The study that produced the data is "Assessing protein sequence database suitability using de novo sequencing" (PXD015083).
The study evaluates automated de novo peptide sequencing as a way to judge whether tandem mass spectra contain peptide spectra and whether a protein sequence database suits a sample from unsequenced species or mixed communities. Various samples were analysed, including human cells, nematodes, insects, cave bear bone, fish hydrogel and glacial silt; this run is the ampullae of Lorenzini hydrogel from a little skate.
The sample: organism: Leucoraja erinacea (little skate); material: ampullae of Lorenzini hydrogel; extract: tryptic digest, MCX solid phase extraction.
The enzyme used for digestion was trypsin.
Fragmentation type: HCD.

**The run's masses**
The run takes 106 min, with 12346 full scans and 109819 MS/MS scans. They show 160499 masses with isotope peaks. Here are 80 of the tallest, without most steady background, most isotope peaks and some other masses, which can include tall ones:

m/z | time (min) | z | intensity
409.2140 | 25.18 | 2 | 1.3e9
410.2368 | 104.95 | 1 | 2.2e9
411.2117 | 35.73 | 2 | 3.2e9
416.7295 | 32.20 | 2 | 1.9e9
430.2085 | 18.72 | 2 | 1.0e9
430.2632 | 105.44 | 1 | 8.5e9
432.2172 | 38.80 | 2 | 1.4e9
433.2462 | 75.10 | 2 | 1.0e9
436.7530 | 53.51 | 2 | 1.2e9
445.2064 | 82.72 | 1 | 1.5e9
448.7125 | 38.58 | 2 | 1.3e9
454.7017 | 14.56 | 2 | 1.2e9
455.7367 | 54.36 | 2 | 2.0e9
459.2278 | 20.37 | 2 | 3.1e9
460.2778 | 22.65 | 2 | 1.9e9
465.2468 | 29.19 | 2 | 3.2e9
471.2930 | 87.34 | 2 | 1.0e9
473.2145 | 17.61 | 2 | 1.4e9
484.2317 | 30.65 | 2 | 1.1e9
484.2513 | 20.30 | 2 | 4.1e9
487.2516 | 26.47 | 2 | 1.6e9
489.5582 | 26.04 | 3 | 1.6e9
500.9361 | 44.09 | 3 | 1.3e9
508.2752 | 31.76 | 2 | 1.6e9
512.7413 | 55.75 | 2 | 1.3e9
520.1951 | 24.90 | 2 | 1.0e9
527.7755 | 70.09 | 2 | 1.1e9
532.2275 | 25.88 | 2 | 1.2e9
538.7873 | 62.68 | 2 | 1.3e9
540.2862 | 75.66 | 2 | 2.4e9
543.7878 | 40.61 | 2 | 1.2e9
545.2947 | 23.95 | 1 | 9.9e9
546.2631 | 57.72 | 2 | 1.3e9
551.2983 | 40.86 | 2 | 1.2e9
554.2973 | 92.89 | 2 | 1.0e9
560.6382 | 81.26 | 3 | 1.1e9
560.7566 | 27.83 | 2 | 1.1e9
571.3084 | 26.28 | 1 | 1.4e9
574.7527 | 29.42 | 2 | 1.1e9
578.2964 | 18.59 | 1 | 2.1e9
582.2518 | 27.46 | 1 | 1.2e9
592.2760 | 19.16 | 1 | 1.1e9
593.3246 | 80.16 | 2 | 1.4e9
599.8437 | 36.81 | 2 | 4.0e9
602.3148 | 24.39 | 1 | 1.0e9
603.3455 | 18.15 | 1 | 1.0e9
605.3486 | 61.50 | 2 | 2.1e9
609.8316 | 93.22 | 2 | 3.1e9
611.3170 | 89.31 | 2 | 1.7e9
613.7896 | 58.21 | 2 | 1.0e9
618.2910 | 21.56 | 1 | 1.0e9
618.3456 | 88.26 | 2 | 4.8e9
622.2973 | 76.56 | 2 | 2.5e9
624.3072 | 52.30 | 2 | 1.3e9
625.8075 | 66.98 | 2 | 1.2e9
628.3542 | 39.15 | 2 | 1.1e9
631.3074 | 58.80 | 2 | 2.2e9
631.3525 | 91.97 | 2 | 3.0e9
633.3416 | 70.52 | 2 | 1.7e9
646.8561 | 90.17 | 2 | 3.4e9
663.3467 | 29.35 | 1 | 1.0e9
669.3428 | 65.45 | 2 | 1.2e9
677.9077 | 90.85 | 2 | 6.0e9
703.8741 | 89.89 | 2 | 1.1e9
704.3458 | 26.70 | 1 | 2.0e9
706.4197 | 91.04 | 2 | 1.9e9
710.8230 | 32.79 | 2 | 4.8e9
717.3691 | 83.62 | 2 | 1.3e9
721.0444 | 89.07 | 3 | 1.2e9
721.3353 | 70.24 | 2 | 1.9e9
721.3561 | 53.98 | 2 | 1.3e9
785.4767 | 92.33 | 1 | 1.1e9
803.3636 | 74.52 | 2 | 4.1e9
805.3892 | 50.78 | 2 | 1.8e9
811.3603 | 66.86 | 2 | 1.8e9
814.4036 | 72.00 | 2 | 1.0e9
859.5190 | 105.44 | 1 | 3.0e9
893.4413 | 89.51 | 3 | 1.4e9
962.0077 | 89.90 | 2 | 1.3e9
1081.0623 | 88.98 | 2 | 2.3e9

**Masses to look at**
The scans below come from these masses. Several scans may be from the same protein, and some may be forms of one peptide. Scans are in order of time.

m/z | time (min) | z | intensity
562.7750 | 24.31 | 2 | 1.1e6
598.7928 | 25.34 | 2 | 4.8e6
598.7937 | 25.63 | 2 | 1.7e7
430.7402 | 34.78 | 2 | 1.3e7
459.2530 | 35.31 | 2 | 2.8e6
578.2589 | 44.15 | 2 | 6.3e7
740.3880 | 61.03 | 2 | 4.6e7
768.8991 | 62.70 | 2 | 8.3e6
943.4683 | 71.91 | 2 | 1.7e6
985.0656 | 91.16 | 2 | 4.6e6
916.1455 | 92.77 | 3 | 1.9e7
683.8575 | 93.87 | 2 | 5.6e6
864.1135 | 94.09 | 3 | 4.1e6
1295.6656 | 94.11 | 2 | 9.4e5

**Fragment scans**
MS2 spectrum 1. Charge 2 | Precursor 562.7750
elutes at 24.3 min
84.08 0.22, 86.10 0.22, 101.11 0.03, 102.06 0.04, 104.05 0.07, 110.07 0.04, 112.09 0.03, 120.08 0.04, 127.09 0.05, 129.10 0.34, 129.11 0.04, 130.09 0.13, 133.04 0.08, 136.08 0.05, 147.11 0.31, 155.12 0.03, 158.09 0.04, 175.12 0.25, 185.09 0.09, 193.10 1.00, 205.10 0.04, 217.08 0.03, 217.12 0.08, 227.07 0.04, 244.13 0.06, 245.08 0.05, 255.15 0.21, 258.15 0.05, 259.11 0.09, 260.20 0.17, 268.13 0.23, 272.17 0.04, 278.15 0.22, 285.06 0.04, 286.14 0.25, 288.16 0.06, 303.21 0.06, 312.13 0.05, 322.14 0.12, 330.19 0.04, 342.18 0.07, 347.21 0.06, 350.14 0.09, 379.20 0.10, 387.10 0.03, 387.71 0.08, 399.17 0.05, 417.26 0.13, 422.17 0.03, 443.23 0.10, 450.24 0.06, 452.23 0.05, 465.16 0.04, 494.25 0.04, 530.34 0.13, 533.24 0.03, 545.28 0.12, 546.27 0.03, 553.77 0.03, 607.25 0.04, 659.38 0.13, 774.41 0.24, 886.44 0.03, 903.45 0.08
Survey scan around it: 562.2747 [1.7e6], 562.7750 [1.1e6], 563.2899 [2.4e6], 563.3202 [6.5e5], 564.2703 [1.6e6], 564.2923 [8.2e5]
Likeliest peptide: GYEDEINKR with an M+1 precursor
Posterior probability: 0.99
Protein: IF rod domain-containing protein (A0A452SCB1, Ursus americanus)
Ions assigned: 193.10 a2, 175.12 y1, 774.41 y6, 86.10 imm(L/I), 84.08 imm(K-NH3), 659.38 y5, 417.26 y3, 530.34 y4, 322.14 a3, 379.20 y6-NH3²⁺, 443.23 y7-H2O²⁺, 350.14 b3, 387.71 y6²⁺, 903.45 y7, 303.21 y2, 136.08 imm(Y), 245.08 int(ED), 452.23 y7²⁺, 102.06 imm(E), 465.16 b4, 158.09 y1-NH3, 129.11 imm(R), 227.07 int(ED-H2O), 330.19 y5²⁺, 112.09 imm(R-NH3), 101.11 imm(K), 217.08 int(ED-CO), 886.44 y7-NH3

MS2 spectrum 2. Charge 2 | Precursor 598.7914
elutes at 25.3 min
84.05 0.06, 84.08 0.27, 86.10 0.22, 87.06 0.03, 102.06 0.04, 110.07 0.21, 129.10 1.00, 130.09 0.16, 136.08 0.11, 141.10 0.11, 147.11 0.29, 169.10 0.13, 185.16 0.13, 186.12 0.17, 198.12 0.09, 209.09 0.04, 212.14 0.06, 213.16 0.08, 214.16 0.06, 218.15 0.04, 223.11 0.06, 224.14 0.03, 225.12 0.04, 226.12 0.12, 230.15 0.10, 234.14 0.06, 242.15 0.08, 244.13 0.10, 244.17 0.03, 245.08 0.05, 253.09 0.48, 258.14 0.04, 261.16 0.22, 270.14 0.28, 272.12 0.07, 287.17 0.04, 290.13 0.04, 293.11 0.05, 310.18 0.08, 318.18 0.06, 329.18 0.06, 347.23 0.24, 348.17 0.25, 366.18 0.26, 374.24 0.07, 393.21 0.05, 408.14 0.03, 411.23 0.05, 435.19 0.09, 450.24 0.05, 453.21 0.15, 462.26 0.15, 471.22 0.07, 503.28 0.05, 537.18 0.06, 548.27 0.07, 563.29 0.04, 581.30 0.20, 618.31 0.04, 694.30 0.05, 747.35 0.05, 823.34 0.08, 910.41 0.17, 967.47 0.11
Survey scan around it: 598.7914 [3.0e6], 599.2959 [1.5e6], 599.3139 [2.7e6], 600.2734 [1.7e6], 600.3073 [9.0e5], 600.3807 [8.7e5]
Likeliest peptide: TKGYEDEINK
Posterior probability: 0.99
Protein: IF rod domain-containing protein (A0A452SCB1, Ursus americanus)
Ions assigned: 129.10 y1-H2O, 147.11 y1, 270.14 b3-NH3, 84.08 imm(K-NH3), 261.16 y2, 86.10 imm(L/I), 910.41 y7, 130.09 y1-NH3, 136.08 imm(Y), 230.15 b2, 244.13 y2-NH3, 823.34 b7, 548.27 y9²⁺, 374.24 y3, 212.14 b2-H2O, 537.18 int(YEDE), 84.05 imm(E-H2O), 450.24 b4, 503.28 y4, 694.30 b6, 747.35 y6, 287.17 b3, 102.06 imm(E), 618.31 y5, 87.06 imm(N), 408.14 int(YED)

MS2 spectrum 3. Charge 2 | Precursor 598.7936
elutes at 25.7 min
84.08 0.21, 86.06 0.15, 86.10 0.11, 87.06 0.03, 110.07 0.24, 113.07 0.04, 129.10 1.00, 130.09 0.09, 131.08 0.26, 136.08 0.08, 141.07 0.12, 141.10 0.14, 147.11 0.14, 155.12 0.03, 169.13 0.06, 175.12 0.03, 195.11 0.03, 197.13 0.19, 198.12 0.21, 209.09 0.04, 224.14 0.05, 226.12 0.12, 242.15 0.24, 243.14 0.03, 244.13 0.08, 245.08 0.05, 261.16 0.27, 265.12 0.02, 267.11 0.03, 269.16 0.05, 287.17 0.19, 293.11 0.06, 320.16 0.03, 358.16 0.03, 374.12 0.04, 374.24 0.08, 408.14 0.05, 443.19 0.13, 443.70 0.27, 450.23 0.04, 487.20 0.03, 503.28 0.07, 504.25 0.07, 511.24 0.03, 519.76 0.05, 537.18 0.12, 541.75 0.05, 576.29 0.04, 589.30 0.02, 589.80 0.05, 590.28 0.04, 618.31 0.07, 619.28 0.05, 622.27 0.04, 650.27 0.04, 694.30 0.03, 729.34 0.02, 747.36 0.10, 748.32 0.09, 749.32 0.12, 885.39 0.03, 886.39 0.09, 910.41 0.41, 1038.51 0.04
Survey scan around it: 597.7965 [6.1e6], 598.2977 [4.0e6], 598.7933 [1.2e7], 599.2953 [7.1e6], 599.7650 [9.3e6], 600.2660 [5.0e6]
Likeliest peptide: TGKYEDEINK
Posterior probability: 0.70
Ions assigned: 129.10 y1-H2O, 910.41 y7, 261.16 y2, 131.08 a2, 84.08 imm(K-NH3), 287.17 b3, 147.11 y1, 141.07 b2-H2O, 537.18 int(YEDE), 86.10 imm(L/I), 747.36 y6, 130.09 y1-NH3, 374.24 y3, 244.13 y2-NH3, 136.08 imm(Y), 503.28 y4, 618.31 y5, 269.16 b3-H2O, 519.76 y8²⁺, 408.14 int(YED), 590.28 p-NH3²⁺, 1038.51 y8, 450.23 b4, 374.12 int(EDE), 243.14 y2-H2O, 358.16 int(DEI), 487.20 int(EDEI), 87.06 imm(N), 694.30 b6, 729.34 y6-H2O

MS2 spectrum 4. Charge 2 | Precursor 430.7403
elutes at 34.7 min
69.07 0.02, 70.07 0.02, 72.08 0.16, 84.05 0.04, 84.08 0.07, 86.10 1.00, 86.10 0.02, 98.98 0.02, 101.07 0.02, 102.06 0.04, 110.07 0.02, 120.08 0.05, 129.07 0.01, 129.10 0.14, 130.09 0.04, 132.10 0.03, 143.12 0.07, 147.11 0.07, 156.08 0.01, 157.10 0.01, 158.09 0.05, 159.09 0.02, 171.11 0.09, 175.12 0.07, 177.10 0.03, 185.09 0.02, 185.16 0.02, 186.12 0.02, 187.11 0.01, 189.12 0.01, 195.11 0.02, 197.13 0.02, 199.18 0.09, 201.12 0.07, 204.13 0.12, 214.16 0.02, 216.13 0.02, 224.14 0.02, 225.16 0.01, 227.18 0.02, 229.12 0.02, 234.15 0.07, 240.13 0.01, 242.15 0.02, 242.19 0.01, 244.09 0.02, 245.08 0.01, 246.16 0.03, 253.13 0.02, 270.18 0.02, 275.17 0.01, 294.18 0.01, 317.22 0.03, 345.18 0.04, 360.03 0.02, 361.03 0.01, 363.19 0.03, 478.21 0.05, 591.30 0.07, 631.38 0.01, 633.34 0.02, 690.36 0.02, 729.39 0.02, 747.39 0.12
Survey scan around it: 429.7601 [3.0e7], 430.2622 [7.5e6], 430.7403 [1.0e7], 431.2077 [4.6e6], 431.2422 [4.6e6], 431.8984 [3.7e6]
Likeliest peptide: IGVLDESK
Posterior probability: 0.99
Protein: Small ribosomal subunit protein uS4 (LOC103512825, A0A3Q0J4Z3, Diaphorina citri)
Ions assigned: 86.10 imm(L/I), 72.08 imm(V), 129.10 y1-H2O, 747.39 y7, 171.11 b2, 143.12 a2, 84.08 imm(K-NH3), 234.15 y2, 147.11 y1, 591.30 y5, 201.12 int(LD-CO), 478.21 y4, 130.09 y1-NH3, 84.05 imm(E-H2O), 345.18 y3-H2O, 102.06 imm(E), 363.19 y3, 229.12 int(LD), 216.13 y2-H2O, 690.36 y6, 270.18 b3, 242.19 a3, 157.10 int(GV), 245.08 int(DE)

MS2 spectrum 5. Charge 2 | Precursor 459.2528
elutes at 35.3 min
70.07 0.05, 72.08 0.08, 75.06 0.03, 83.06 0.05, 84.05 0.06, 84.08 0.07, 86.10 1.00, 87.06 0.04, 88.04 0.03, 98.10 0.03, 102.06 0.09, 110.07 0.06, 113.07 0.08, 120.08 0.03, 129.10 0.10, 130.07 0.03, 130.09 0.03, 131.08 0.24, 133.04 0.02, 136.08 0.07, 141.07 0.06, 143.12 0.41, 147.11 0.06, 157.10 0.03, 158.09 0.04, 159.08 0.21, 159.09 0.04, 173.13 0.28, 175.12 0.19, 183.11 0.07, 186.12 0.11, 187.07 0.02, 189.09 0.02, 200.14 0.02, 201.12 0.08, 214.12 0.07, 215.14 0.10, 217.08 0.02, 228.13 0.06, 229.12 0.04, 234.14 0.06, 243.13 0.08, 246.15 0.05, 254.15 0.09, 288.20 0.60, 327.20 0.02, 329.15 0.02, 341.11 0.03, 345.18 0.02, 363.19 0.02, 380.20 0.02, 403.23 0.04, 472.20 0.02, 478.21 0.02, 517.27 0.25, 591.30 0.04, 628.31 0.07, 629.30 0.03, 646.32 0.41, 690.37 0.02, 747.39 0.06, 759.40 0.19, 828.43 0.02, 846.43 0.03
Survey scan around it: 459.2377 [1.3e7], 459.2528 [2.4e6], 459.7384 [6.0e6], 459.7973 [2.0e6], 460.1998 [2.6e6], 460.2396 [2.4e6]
Against scan 4, this peptide measures about 57.02 Da heavier. The peaks in common include scan 4's y1, y2, y3, y4, y5, y6 and y7. Shifted by that mass: scan 4's b2 to 228.13, b3 to 327.20.
Likeliest peptide: [+57.0215]-IGVLDESK
Posterior probability: 0.75
Protein: Small ribosomal subunit protein uS4 (LOC103512825, A0A3Q0J4Z3, Diaphorina citri), if the peptide is right
Ions assigned: 86.10 imm(L/I), 143.12 a1, 129.10 y1-H2O, 102.06 imm(E), 72.08 imm(V), 84.08 imm(K-NH3), 228.13 b2, 747.39 y7, 234.14 y2, 147.11 y1, 84.05 imm(E-H2O), 591.30 y5, 130.09 y1-NH3, 88.04 imm(D), 478.21 y4, 200.14 a2, 345.18 y3-H2O, 363.19 y3, 690.37 y6, 327.20 b3

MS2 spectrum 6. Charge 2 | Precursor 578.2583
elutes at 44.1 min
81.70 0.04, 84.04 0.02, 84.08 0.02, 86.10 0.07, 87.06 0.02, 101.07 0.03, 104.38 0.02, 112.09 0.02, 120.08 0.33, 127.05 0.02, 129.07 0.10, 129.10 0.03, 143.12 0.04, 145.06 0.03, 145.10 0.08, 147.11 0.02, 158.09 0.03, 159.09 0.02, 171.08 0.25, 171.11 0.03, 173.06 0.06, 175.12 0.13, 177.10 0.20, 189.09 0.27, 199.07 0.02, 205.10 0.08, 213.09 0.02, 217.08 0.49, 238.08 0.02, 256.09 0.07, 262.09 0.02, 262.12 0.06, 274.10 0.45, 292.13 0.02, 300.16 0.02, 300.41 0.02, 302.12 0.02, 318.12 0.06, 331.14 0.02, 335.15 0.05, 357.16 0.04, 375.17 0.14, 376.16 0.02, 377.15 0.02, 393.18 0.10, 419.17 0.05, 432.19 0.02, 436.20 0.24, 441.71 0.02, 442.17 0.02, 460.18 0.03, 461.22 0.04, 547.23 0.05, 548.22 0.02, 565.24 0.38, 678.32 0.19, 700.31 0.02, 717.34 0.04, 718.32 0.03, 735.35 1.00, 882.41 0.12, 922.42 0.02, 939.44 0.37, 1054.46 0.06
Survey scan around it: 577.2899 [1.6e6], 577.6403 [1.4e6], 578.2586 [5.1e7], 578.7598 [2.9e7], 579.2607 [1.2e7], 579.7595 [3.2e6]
Likeliest peptide: no reliable match

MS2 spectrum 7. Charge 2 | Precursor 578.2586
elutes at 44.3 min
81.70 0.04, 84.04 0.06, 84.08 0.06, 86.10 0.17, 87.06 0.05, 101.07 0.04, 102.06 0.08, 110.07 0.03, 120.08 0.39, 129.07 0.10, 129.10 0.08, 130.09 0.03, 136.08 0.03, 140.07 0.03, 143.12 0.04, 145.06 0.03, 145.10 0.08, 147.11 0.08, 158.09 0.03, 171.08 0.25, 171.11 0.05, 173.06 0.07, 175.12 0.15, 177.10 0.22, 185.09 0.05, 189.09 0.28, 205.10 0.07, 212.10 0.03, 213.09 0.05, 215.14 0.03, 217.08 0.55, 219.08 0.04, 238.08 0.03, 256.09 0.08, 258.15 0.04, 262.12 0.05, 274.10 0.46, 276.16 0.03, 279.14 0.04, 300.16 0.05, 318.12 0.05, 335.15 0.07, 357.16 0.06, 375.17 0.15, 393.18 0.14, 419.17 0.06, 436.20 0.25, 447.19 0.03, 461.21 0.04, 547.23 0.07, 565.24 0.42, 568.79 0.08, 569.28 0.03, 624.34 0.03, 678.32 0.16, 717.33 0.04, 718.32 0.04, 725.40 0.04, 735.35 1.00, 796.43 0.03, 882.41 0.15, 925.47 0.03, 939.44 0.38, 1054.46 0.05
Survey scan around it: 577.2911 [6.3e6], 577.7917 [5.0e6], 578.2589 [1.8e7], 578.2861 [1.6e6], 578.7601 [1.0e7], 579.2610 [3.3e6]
Likeliest peptide: none found

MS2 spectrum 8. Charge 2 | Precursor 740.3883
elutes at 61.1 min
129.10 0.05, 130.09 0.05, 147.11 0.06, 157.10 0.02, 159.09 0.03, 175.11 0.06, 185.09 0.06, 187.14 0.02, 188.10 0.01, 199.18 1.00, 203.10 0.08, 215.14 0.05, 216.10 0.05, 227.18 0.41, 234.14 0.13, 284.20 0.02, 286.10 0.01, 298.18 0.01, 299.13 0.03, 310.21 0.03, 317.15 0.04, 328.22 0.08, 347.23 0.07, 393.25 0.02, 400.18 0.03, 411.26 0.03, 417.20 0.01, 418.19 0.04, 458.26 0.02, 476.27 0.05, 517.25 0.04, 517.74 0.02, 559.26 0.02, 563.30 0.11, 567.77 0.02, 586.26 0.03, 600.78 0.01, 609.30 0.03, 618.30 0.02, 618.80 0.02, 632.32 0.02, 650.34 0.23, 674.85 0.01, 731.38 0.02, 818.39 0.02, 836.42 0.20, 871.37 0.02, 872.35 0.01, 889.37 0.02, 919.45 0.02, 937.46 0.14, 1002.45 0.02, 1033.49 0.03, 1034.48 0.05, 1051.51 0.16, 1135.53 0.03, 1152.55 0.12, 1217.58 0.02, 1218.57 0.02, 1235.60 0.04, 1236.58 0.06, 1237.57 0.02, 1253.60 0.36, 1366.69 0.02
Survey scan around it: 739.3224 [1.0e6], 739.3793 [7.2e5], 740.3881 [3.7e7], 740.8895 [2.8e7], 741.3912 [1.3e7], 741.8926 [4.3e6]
Likeliest peptide: ILTTNTWSSELSK
Posterior probability: 0.98
Protein: UDP-glucose 6-dehydrogenase (UGDH, O60701, Homo sapiens) (or a close relative)
Ions assigned: 199.18 a2, 227.18 b2, 1253.60 y11, 650.34 y6, 836.42 y7, 1051.51 y9, 937.46 y8, 234.14 y2, 1152.55 y10, 563.30 y5, 328.22 b3, 203.10 int(TT), 347.23 y3, 175.11 int(TT-CO), 1236.58 y11-NH3, 185.09 int(TT-H2O), 147.11 y1, 215.14 int(LT), 130.09 y1-NH3, 216.10 int(TN), 476.27 y4, 129.10 y1-H2O, 1034.48 y9-NH3, 1235.60 y11-H2O, 317.15 int(TTN), 418.19 int(TTNT), 517.25 y9-H2O²⁺, 411.26 b4-H2O, 299.13 int(TTN-H2O), 310.21 b3-H2O, 1033.49 y9-H2O, 159.09 imm(W), 1135.53 y10-NH3, 517.74 y9-NH3²⁺, 1366.69 y12, 618.80 y11-H2O²⁺ isotope, 187.14 int(LT-CO), 731.38 p-H2O²⁺, 632.32 y6-H2O, 618.30 y11-H2O²⁺, 567.77 y10-H2O²⁺, 919.45 y8-H2O, 458.26 y4-H2O, 417.20 int(SSEL), 188.10 int(TN-CO)

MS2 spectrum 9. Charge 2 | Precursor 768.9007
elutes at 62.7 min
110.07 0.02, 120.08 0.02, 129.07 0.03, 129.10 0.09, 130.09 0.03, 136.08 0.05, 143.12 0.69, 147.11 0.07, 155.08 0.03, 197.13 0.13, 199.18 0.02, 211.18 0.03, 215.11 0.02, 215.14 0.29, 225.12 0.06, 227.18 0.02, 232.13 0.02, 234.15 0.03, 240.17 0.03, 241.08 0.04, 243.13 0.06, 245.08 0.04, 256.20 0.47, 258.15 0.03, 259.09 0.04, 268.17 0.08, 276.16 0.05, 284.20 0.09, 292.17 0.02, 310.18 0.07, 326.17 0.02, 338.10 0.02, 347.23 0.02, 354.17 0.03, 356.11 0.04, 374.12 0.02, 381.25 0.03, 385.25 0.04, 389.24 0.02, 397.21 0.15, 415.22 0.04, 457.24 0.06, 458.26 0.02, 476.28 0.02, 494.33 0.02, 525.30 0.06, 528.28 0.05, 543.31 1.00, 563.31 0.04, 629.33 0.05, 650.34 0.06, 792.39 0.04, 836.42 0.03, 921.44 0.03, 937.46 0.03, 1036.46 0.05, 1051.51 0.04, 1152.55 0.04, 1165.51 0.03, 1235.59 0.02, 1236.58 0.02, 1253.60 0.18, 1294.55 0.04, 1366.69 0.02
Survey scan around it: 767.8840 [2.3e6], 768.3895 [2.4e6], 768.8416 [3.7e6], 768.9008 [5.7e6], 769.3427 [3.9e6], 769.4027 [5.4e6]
Likeliest peptide: [+57.0215]-IITTNTWSSELSK
Posterior probability: 0.45
Other contenders: [+57.0215]-ILTTNTWSSELSK (0.45)
Leucine and isoleucine cannot be told apart here.
Protein: UDP-glucose 6-dehydrogenase (UGDH, O60701, Homo sapiens) (or a close relative)
Ions assigned, assuming the first: 143.12 a1, 256.20 a2, 1253.60 y11, 284.20 b2, 129.10 y1-H2O, 147.11 y1, 650.34 y6, 1152.55 y10, 563.31 y5, 385.25 b3, 1051.51 y9, 836.42 y7, 130.09 y1-NH3, 937.46 y8, 234.15 y2, 1366.69 y12, 1236.58 y11-NH3, 1235.59 y11-H2O, 347.23 y3, 476.28 y4

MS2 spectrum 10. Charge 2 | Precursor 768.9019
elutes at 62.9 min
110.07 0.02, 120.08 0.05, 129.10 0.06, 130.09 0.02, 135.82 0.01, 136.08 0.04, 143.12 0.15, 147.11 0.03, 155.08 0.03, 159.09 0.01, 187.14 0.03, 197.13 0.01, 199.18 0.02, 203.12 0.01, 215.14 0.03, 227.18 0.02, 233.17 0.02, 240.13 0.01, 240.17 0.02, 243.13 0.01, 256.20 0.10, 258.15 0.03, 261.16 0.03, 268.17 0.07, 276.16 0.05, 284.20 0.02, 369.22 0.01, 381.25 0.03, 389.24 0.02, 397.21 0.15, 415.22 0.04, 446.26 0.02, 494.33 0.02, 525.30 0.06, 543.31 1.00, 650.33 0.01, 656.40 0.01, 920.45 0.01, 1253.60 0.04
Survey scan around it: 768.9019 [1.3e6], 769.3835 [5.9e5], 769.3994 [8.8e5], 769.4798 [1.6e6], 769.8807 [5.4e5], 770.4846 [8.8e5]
Likeliest peptide: [+57.0215]-IITTNTWSSELSK
Posterior probability: 0.20
Other contenders: [+57.0215]-ILTTNTWSSELSK (0.20)
Leucine and isoleucine cannot be told apart here.
Protein: UDP-glucose 6-dehydrogenase (UGDH, O60701, Homo sapiens) (or a close relative), if the peptide is right
Ions assigned, assuming the first: 143.12 a1, 256.20 a2, 129.10 y1-H2O, 1253.60 y11, 147.11 y1, 284.20 b2, 130.09 y1-NH3, 159.09 imm(W), 920.45 y8-NH3, 650.33 y6

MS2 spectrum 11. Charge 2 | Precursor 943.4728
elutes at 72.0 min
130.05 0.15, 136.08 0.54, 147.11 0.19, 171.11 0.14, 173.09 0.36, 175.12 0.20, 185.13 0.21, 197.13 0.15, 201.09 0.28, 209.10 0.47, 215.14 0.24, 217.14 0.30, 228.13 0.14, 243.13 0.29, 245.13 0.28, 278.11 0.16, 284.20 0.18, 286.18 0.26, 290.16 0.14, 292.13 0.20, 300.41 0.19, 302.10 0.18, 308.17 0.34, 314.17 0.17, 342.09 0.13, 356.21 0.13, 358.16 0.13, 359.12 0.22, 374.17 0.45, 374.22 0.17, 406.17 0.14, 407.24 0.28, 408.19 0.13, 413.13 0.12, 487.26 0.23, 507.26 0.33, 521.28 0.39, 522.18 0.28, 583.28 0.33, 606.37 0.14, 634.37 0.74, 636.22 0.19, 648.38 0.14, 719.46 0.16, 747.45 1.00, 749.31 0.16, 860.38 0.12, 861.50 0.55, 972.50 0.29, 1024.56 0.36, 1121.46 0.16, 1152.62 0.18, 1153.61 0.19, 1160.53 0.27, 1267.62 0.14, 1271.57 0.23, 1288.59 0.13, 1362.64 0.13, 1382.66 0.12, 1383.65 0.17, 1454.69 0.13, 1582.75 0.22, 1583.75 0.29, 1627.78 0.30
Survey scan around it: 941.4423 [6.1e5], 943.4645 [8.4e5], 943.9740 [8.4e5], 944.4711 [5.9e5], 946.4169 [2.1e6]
Likeliest peptide: HAVVNLINYQDDAELAT
Posterior probability: 0.99
Protein: Catenin beta-1 (CTNNB1, P35222, Homo sapiens)
Ions assigned: 747.45 b7, 634.37 b6, 861.50 b8, 136.08 imm(Y), 209.10 b2, 521.28 b5, 173.09 y2-H2O, 1024.56 b9, 308.17 b3, 1583.75 b14 isotope, 522.18 int(YQDD), 407.24 b4, 286.18 y3-H2O, 1582.75 b14, 359.12 int(QDD), 302.10 int(DDA), 1152.62 b10, 314.17 int(AEL), 719.46 a7, 1121.46 y10-H2O, 606.37 a6, 290.16 b3-H2O, 406.17 int(NYQ), 1382.66 b12

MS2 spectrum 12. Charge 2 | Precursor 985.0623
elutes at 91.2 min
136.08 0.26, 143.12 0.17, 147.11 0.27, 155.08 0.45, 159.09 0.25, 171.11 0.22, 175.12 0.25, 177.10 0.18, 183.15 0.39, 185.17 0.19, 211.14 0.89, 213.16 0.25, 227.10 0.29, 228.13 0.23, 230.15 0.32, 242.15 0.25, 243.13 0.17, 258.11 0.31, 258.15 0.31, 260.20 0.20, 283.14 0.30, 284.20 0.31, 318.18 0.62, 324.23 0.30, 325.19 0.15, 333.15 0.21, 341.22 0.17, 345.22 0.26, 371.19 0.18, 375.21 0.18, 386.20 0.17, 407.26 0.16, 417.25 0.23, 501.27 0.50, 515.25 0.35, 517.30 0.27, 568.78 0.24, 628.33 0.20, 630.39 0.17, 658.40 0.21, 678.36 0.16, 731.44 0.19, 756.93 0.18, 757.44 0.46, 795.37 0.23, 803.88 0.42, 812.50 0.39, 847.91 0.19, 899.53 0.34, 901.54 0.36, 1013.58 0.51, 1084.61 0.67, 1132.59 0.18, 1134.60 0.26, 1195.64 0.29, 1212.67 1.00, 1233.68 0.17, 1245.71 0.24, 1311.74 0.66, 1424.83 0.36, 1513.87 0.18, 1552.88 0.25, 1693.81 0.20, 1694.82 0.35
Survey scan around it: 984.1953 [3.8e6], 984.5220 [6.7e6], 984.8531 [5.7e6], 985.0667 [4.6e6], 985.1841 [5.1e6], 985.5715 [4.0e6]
Likeliest peptide: GIFVQLVQANSPASLVGLR
Posterior probability: 0.99
Protein: Syntenin-1 (SDCBP, O00560, Homo sapiens)
Ions assigned: 1212.67 y12, 1084.61 y11, 1311.74 y13, 318.18 b3, 1013.58 y10, 812.50 y8, 1424.83 y14, 899.53 y9, 1195.64 y12-NH3, 345.22 y3, 1552.88 y15, 175.12 y1, 417.25 b4, 171.11 b2, 658.40 b6, 375.21 int(FVQ), 143.12 a2, 630.39 a6, 341.22 int(VQL)

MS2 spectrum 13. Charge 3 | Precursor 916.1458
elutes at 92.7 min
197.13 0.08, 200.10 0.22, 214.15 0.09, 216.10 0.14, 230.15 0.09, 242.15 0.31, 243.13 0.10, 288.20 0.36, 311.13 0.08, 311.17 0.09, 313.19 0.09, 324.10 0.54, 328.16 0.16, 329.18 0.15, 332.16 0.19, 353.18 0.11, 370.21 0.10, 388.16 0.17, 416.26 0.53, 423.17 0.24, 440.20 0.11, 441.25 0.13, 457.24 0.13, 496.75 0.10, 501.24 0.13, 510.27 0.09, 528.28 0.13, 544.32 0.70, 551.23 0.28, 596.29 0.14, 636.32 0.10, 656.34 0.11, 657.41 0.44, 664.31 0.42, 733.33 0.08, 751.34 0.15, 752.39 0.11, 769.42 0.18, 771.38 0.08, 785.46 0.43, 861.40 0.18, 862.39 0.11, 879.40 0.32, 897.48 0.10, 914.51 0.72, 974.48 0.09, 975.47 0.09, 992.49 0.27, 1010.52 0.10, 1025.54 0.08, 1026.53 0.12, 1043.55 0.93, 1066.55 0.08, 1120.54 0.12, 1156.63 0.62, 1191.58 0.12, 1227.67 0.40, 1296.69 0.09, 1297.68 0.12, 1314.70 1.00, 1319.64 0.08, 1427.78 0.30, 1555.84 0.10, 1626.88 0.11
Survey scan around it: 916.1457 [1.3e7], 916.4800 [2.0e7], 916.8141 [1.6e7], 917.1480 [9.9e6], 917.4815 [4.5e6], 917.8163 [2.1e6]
Likeliest peptide: YC[+57.0215]VQLSQIQAQISALEEQLQQIR
Posterior probability: 0.99
Protein: Keratin, type I cytoskeletal 10 (KRT10, P13645, Homo sapiens) (or a close relative), a common contaminant
Ions assigned: 1314.70 y11, 1043.55 y8, 914.51 y7, 544.32 y4, 1156.63 y9, 324.10 b2, 416.26 y3, 657.41 y5, 785.46 y6, 664.31 b5, 1227.67 y10, 288.20 y2, 879.40 b7, 242.15 int(QL), 1427.78 y12, 551.23 b4, 992.49 b8, 423.17 b3, 200.10 int(QA), 769.42 y13-H2O²⁺, 861.40 b7-H2O, 388.16 int(C[+57.0215]VQ), 328.16 int(QAQ), 751.34 b6, 329.18 int(QLS), 216.10 int(SQ), 441.25 int(QIQA), 457.24 int(QLSQ), 1297.68 y11-NH3, 1026.53 y8-NH3, 1120.54 b9, 1191.58 b10, 1626.88 y14, 1555.84 y13, 897.48 y7-NH3, 243.13 int(LE), 636.32 a5, 370.21 int(QIQ), 214.15 int(QL-CO), 311.17 int(QLS-H2O), 974.48 b8-H2O, 1296.69 y11-H2O, 313.19 int(IQA), 1319.64 b11, 1025.54 y8-H2O, 733.33 b6-H2O

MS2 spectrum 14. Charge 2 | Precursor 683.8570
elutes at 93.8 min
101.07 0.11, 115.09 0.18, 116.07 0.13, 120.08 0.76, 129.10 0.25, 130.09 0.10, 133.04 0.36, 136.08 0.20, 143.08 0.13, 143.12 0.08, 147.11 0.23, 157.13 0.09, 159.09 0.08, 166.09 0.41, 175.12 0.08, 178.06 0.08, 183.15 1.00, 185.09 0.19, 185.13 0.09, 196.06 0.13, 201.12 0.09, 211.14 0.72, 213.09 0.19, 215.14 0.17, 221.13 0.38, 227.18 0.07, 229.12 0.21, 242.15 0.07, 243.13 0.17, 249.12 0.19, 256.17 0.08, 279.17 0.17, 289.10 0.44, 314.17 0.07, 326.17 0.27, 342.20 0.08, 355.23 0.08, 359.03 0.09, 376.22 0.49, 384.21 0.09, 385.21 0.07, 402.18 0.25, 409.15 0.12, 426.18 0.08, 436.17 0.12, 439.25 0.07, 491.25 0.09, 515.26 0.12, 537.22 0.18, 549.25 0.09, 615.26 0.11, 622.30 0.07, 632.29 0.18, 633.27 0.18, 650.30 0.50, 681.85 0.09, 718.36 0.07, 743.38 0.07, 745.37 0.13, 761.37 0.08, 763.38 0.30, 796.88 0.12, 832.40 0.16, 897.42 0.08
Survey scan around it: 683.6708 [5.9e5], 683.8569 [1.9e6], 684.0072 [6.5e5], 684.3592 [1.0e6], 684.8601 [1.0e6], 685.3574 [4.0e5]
Likeliest peptide: TFC[+57.0215]QLILDPIF
Posterior probability: 0.99
Protein: Elongation factor 2 (EEF2, P13639, Homo sapiens)
Ions assigned: 120.08 imm(F), 650.30 b5, 376.22 y3, 166.09 y1, 221.13 a2, 133.04 imm(C(cam)), 763.38 b6, 326.17 int(LDP), 402.18 int(C[+57.0215]QL), 249.12 b2, 537.22 b4, 632.29 b5-H2O, 633.27 b5-NH3, 279.17 y2, 745.37 b6-H2O, 436.17 int(FC[+57.0215]Q), 515.26 int(C[+57.0215]QLI), 409.15 b3, 101.07 imm(Q), 549.25 int(FC[+57.0215]QL), 491.25 y4, 342.20 int(ILD), 355.23 int(QLI), 622.30 a5, 439.25 int(ILDP)

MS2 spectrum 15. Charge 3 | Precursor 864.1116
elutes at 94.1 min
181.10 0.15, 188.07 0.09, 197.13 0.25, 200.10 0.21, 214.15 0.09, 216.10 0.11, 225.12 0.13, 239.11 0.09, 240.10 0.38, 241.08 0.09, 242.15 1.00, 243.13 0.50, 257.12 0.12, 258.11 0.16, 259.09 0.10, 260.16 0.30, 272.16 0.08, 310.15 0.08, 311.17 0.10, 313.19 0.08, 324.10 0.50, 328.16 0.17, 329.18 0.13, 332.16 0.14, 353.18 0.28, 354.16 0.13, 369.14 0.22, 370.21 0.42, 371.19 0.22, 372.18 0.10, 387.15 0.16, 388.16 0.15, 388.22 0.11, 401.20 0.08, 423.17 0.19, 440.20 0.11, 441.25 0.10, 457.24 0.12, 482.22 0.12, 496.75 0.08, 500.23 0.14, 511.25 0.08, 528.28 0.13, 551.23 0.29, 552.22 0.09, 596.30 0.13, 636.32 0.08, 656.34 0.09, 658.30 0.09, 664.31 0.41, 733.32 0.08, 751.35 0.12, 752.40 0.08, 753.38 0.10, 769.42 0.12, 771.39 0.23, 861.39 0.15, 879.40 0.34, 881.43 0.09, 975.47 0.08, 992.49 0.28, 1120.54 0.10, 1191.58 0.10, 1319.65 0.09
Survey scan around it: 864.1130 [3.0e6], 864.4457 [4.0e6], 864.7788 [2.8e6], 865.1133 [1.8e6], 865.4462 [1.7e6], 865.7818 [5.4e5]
Relative to scan 13, the neutral mass is about 156.10 Da lighter. Shared peaks include scan 13's b3, b4, b5, b7, b8, b9, b10 and b11. Moved by the same mass: scan 13's y3 to 260.16 (y2 here), y4 to 388.22 (y3 here).
Likeliest peptide: YC[+57.0215]VQLSQIQAQISALEEQLQQI
Posterior probability: 0.99
Protein: Keratin, type I cytoskeletal 10 (KRT10, P13645, Homo sapiens) (or a close relative), a common contaminant
Ions assigned: 242.15 y2-H2O, 243.13 y2-NH3, 324.10 b2, 370.21 y3-H2O, 664.31 b5, 879.40 b7, 260.16 y2, 551.23 b4, 992.49 b8, 369.14 int(EEQ-H2O), 371.19 y3-NH3, 423.17 b3, 328.16 int(QAQ), 387.15 int(EEQ), 388.16 int(C[+57.0215]VQ), 861.39 b7-H2O, 500.23 int(LEEQ), 329.18 int(QLS), 354.16 int(LEE-H2O), 457.24 int(QLSQ), 388.22 y3, 311.17 int(QLS-H2O), 1191.58 b10, 372.18 int(LEE), 1120.54 b9, 1319.65 b11, 975.47 b8-NH3, 313.19 int(IQA), 272.16 int(ISA), 401.20 int(SALE), 636.32 a5

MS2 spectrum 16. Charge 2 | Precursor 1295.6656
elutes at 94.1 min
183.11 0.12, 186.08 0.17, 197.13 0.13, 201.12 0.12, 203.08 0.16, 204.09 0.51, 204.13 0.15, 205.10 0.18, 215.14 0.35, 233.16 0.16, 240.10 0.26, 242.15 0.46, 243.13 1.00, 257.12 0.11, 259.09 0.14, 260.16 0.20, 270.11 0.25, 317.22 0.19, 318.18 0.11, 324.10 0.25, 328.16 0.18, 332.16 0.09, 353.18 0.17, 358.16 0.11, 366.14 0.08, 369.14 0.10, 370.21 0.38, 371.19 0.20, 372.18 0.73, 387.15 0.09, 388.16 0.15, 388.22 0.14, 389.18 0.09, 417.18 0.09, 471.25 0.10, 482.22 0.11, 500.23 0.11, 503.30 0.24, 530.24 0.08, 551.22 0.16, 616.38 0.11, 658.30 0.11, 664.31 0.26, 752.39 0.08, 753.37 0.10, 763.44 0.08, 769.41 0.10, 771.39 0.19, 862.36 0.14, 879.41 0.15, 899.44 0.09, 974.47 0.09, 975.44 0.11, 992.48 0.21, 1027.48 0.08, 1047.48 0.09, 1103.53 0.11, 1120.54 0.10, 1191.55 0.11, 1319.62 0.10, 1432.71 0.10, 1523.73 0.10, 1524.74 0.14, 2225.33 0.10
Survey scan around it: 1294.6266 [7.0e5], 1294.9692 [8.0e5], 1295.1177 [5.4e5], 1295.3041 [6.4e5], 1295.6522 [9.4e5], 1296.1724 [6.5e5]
Same neutral mass as scan 15, at another charge and at about the same time. Recurring here: that scan's b4, b5, b7, b8, b9, b11, y2 and y3.
Likeliest peptide: YC[+57.0215]VQLSQIQAQISALEEQLQQI
Posterior probability: 0.90
Protein: Keratin, type I cytoskeletal 10 (KRT10, P13645, Homo sapiens) (or a close relative), a common contaminant
Ions assigned: 243.13 y2-NH3, 372.18 int(LEE), 242.15 y2-H2O, 370.21 y3-H2O, 664.31 b5, 324.10 b2, 992.48 b8, 371.19 y3-NH3, 260.16 y2, 328.16 int(QAQ), 551.22 b4, 388.16 int(C[+57.0215]VQ), 879.41 b7, 388.22 y3, 862.36 b7-NH3, 975.44 b8-NH3, 1103.53 b9-NH3, 1120.54 b9, 369.14 int(EEQ-H2O), 1319.62 b11, 1432.71 b12, 387.15 int(EEQ), 974.47 b8-H2O

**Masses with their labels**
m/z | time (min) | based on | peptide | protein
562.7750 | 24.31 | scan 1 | GYEDEINKR with an M+1 precursor | IF rod domain-containing protein (A0A452SCB1)
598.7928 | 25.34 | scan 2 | TKGYEDEINK | IF rod domain-containing protein (A0A452SCB1)
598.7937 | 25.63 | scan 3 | TGKYEDEINK (uncertain) | -
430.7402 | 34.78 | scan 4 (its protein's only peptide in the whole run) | IGVLDESK | Small ribosomal subunit protein uS4 (A0A3Q0J4Z3) (rests on one peptide)
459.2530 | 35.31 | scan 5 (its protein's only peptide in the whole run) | [+57.0215]-IGVLDESK (uncertain) | Small ribosomal subunit protein uS4 (A0A3Q0J4Z3), if the peptide is right (rests on one peptide)
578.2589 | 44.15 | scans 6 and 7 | unknown | -
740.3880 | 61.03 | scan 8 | ILTTNTWSSELSK | UGDH (or a close relative)
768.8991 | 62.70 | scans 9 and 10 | [+57.0215]-IITTNTWSSELSK (I or L uncertain) | UGDH (or a close relative)
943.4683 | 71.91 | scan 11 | HAVVNLINYQDDAELAT | CTNNB1
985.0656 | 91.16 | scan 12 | GIFVQLVQANSPASLVGLR | SDCBP
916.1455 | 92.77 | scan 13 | YC[+57.0215]VQLSQIQAQISALEEQLQQIR | KRT10 of Homo sapiens (or a close relative), a contaminant
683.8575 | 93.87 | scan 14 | TFC[+57.0215]QLILDPIF | EEF2
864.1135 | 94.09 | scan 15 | YC[+57.0215]VQLSQIQAQISALEEQLQQI | KRT10 of Homo sapiens (or a close relative), a contaminant
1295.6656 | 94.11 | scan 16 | YC[+57.0215]VQLSQIQAQISALEEQLQQI | KRT10 of Homo sapiens (or a close relative), a contaminant

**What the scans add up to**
- Scans 1 and 2: 2 peptides of IF rod domain-containing protein (A0A452SCB1, Ursus americanus). These scans cover residues 221-231 of its 521 residues.
- Scans 8 and 9: 2 peptides of UDP-glucose 6-dehydrogenase (UGDH, O60701, Homo sapiens). These scans cover residues 208-220 of its 494 residues. Each could also come from a close relative. Scan 10 may belong here too.
- Scans 13, 15 and 16: 2 peptides of Keratin, type I cytoskeletal 10 (KRT10, P13645, Homo sapiens), a common contaminant. These scans cover residues 400-422 of its 584 residues.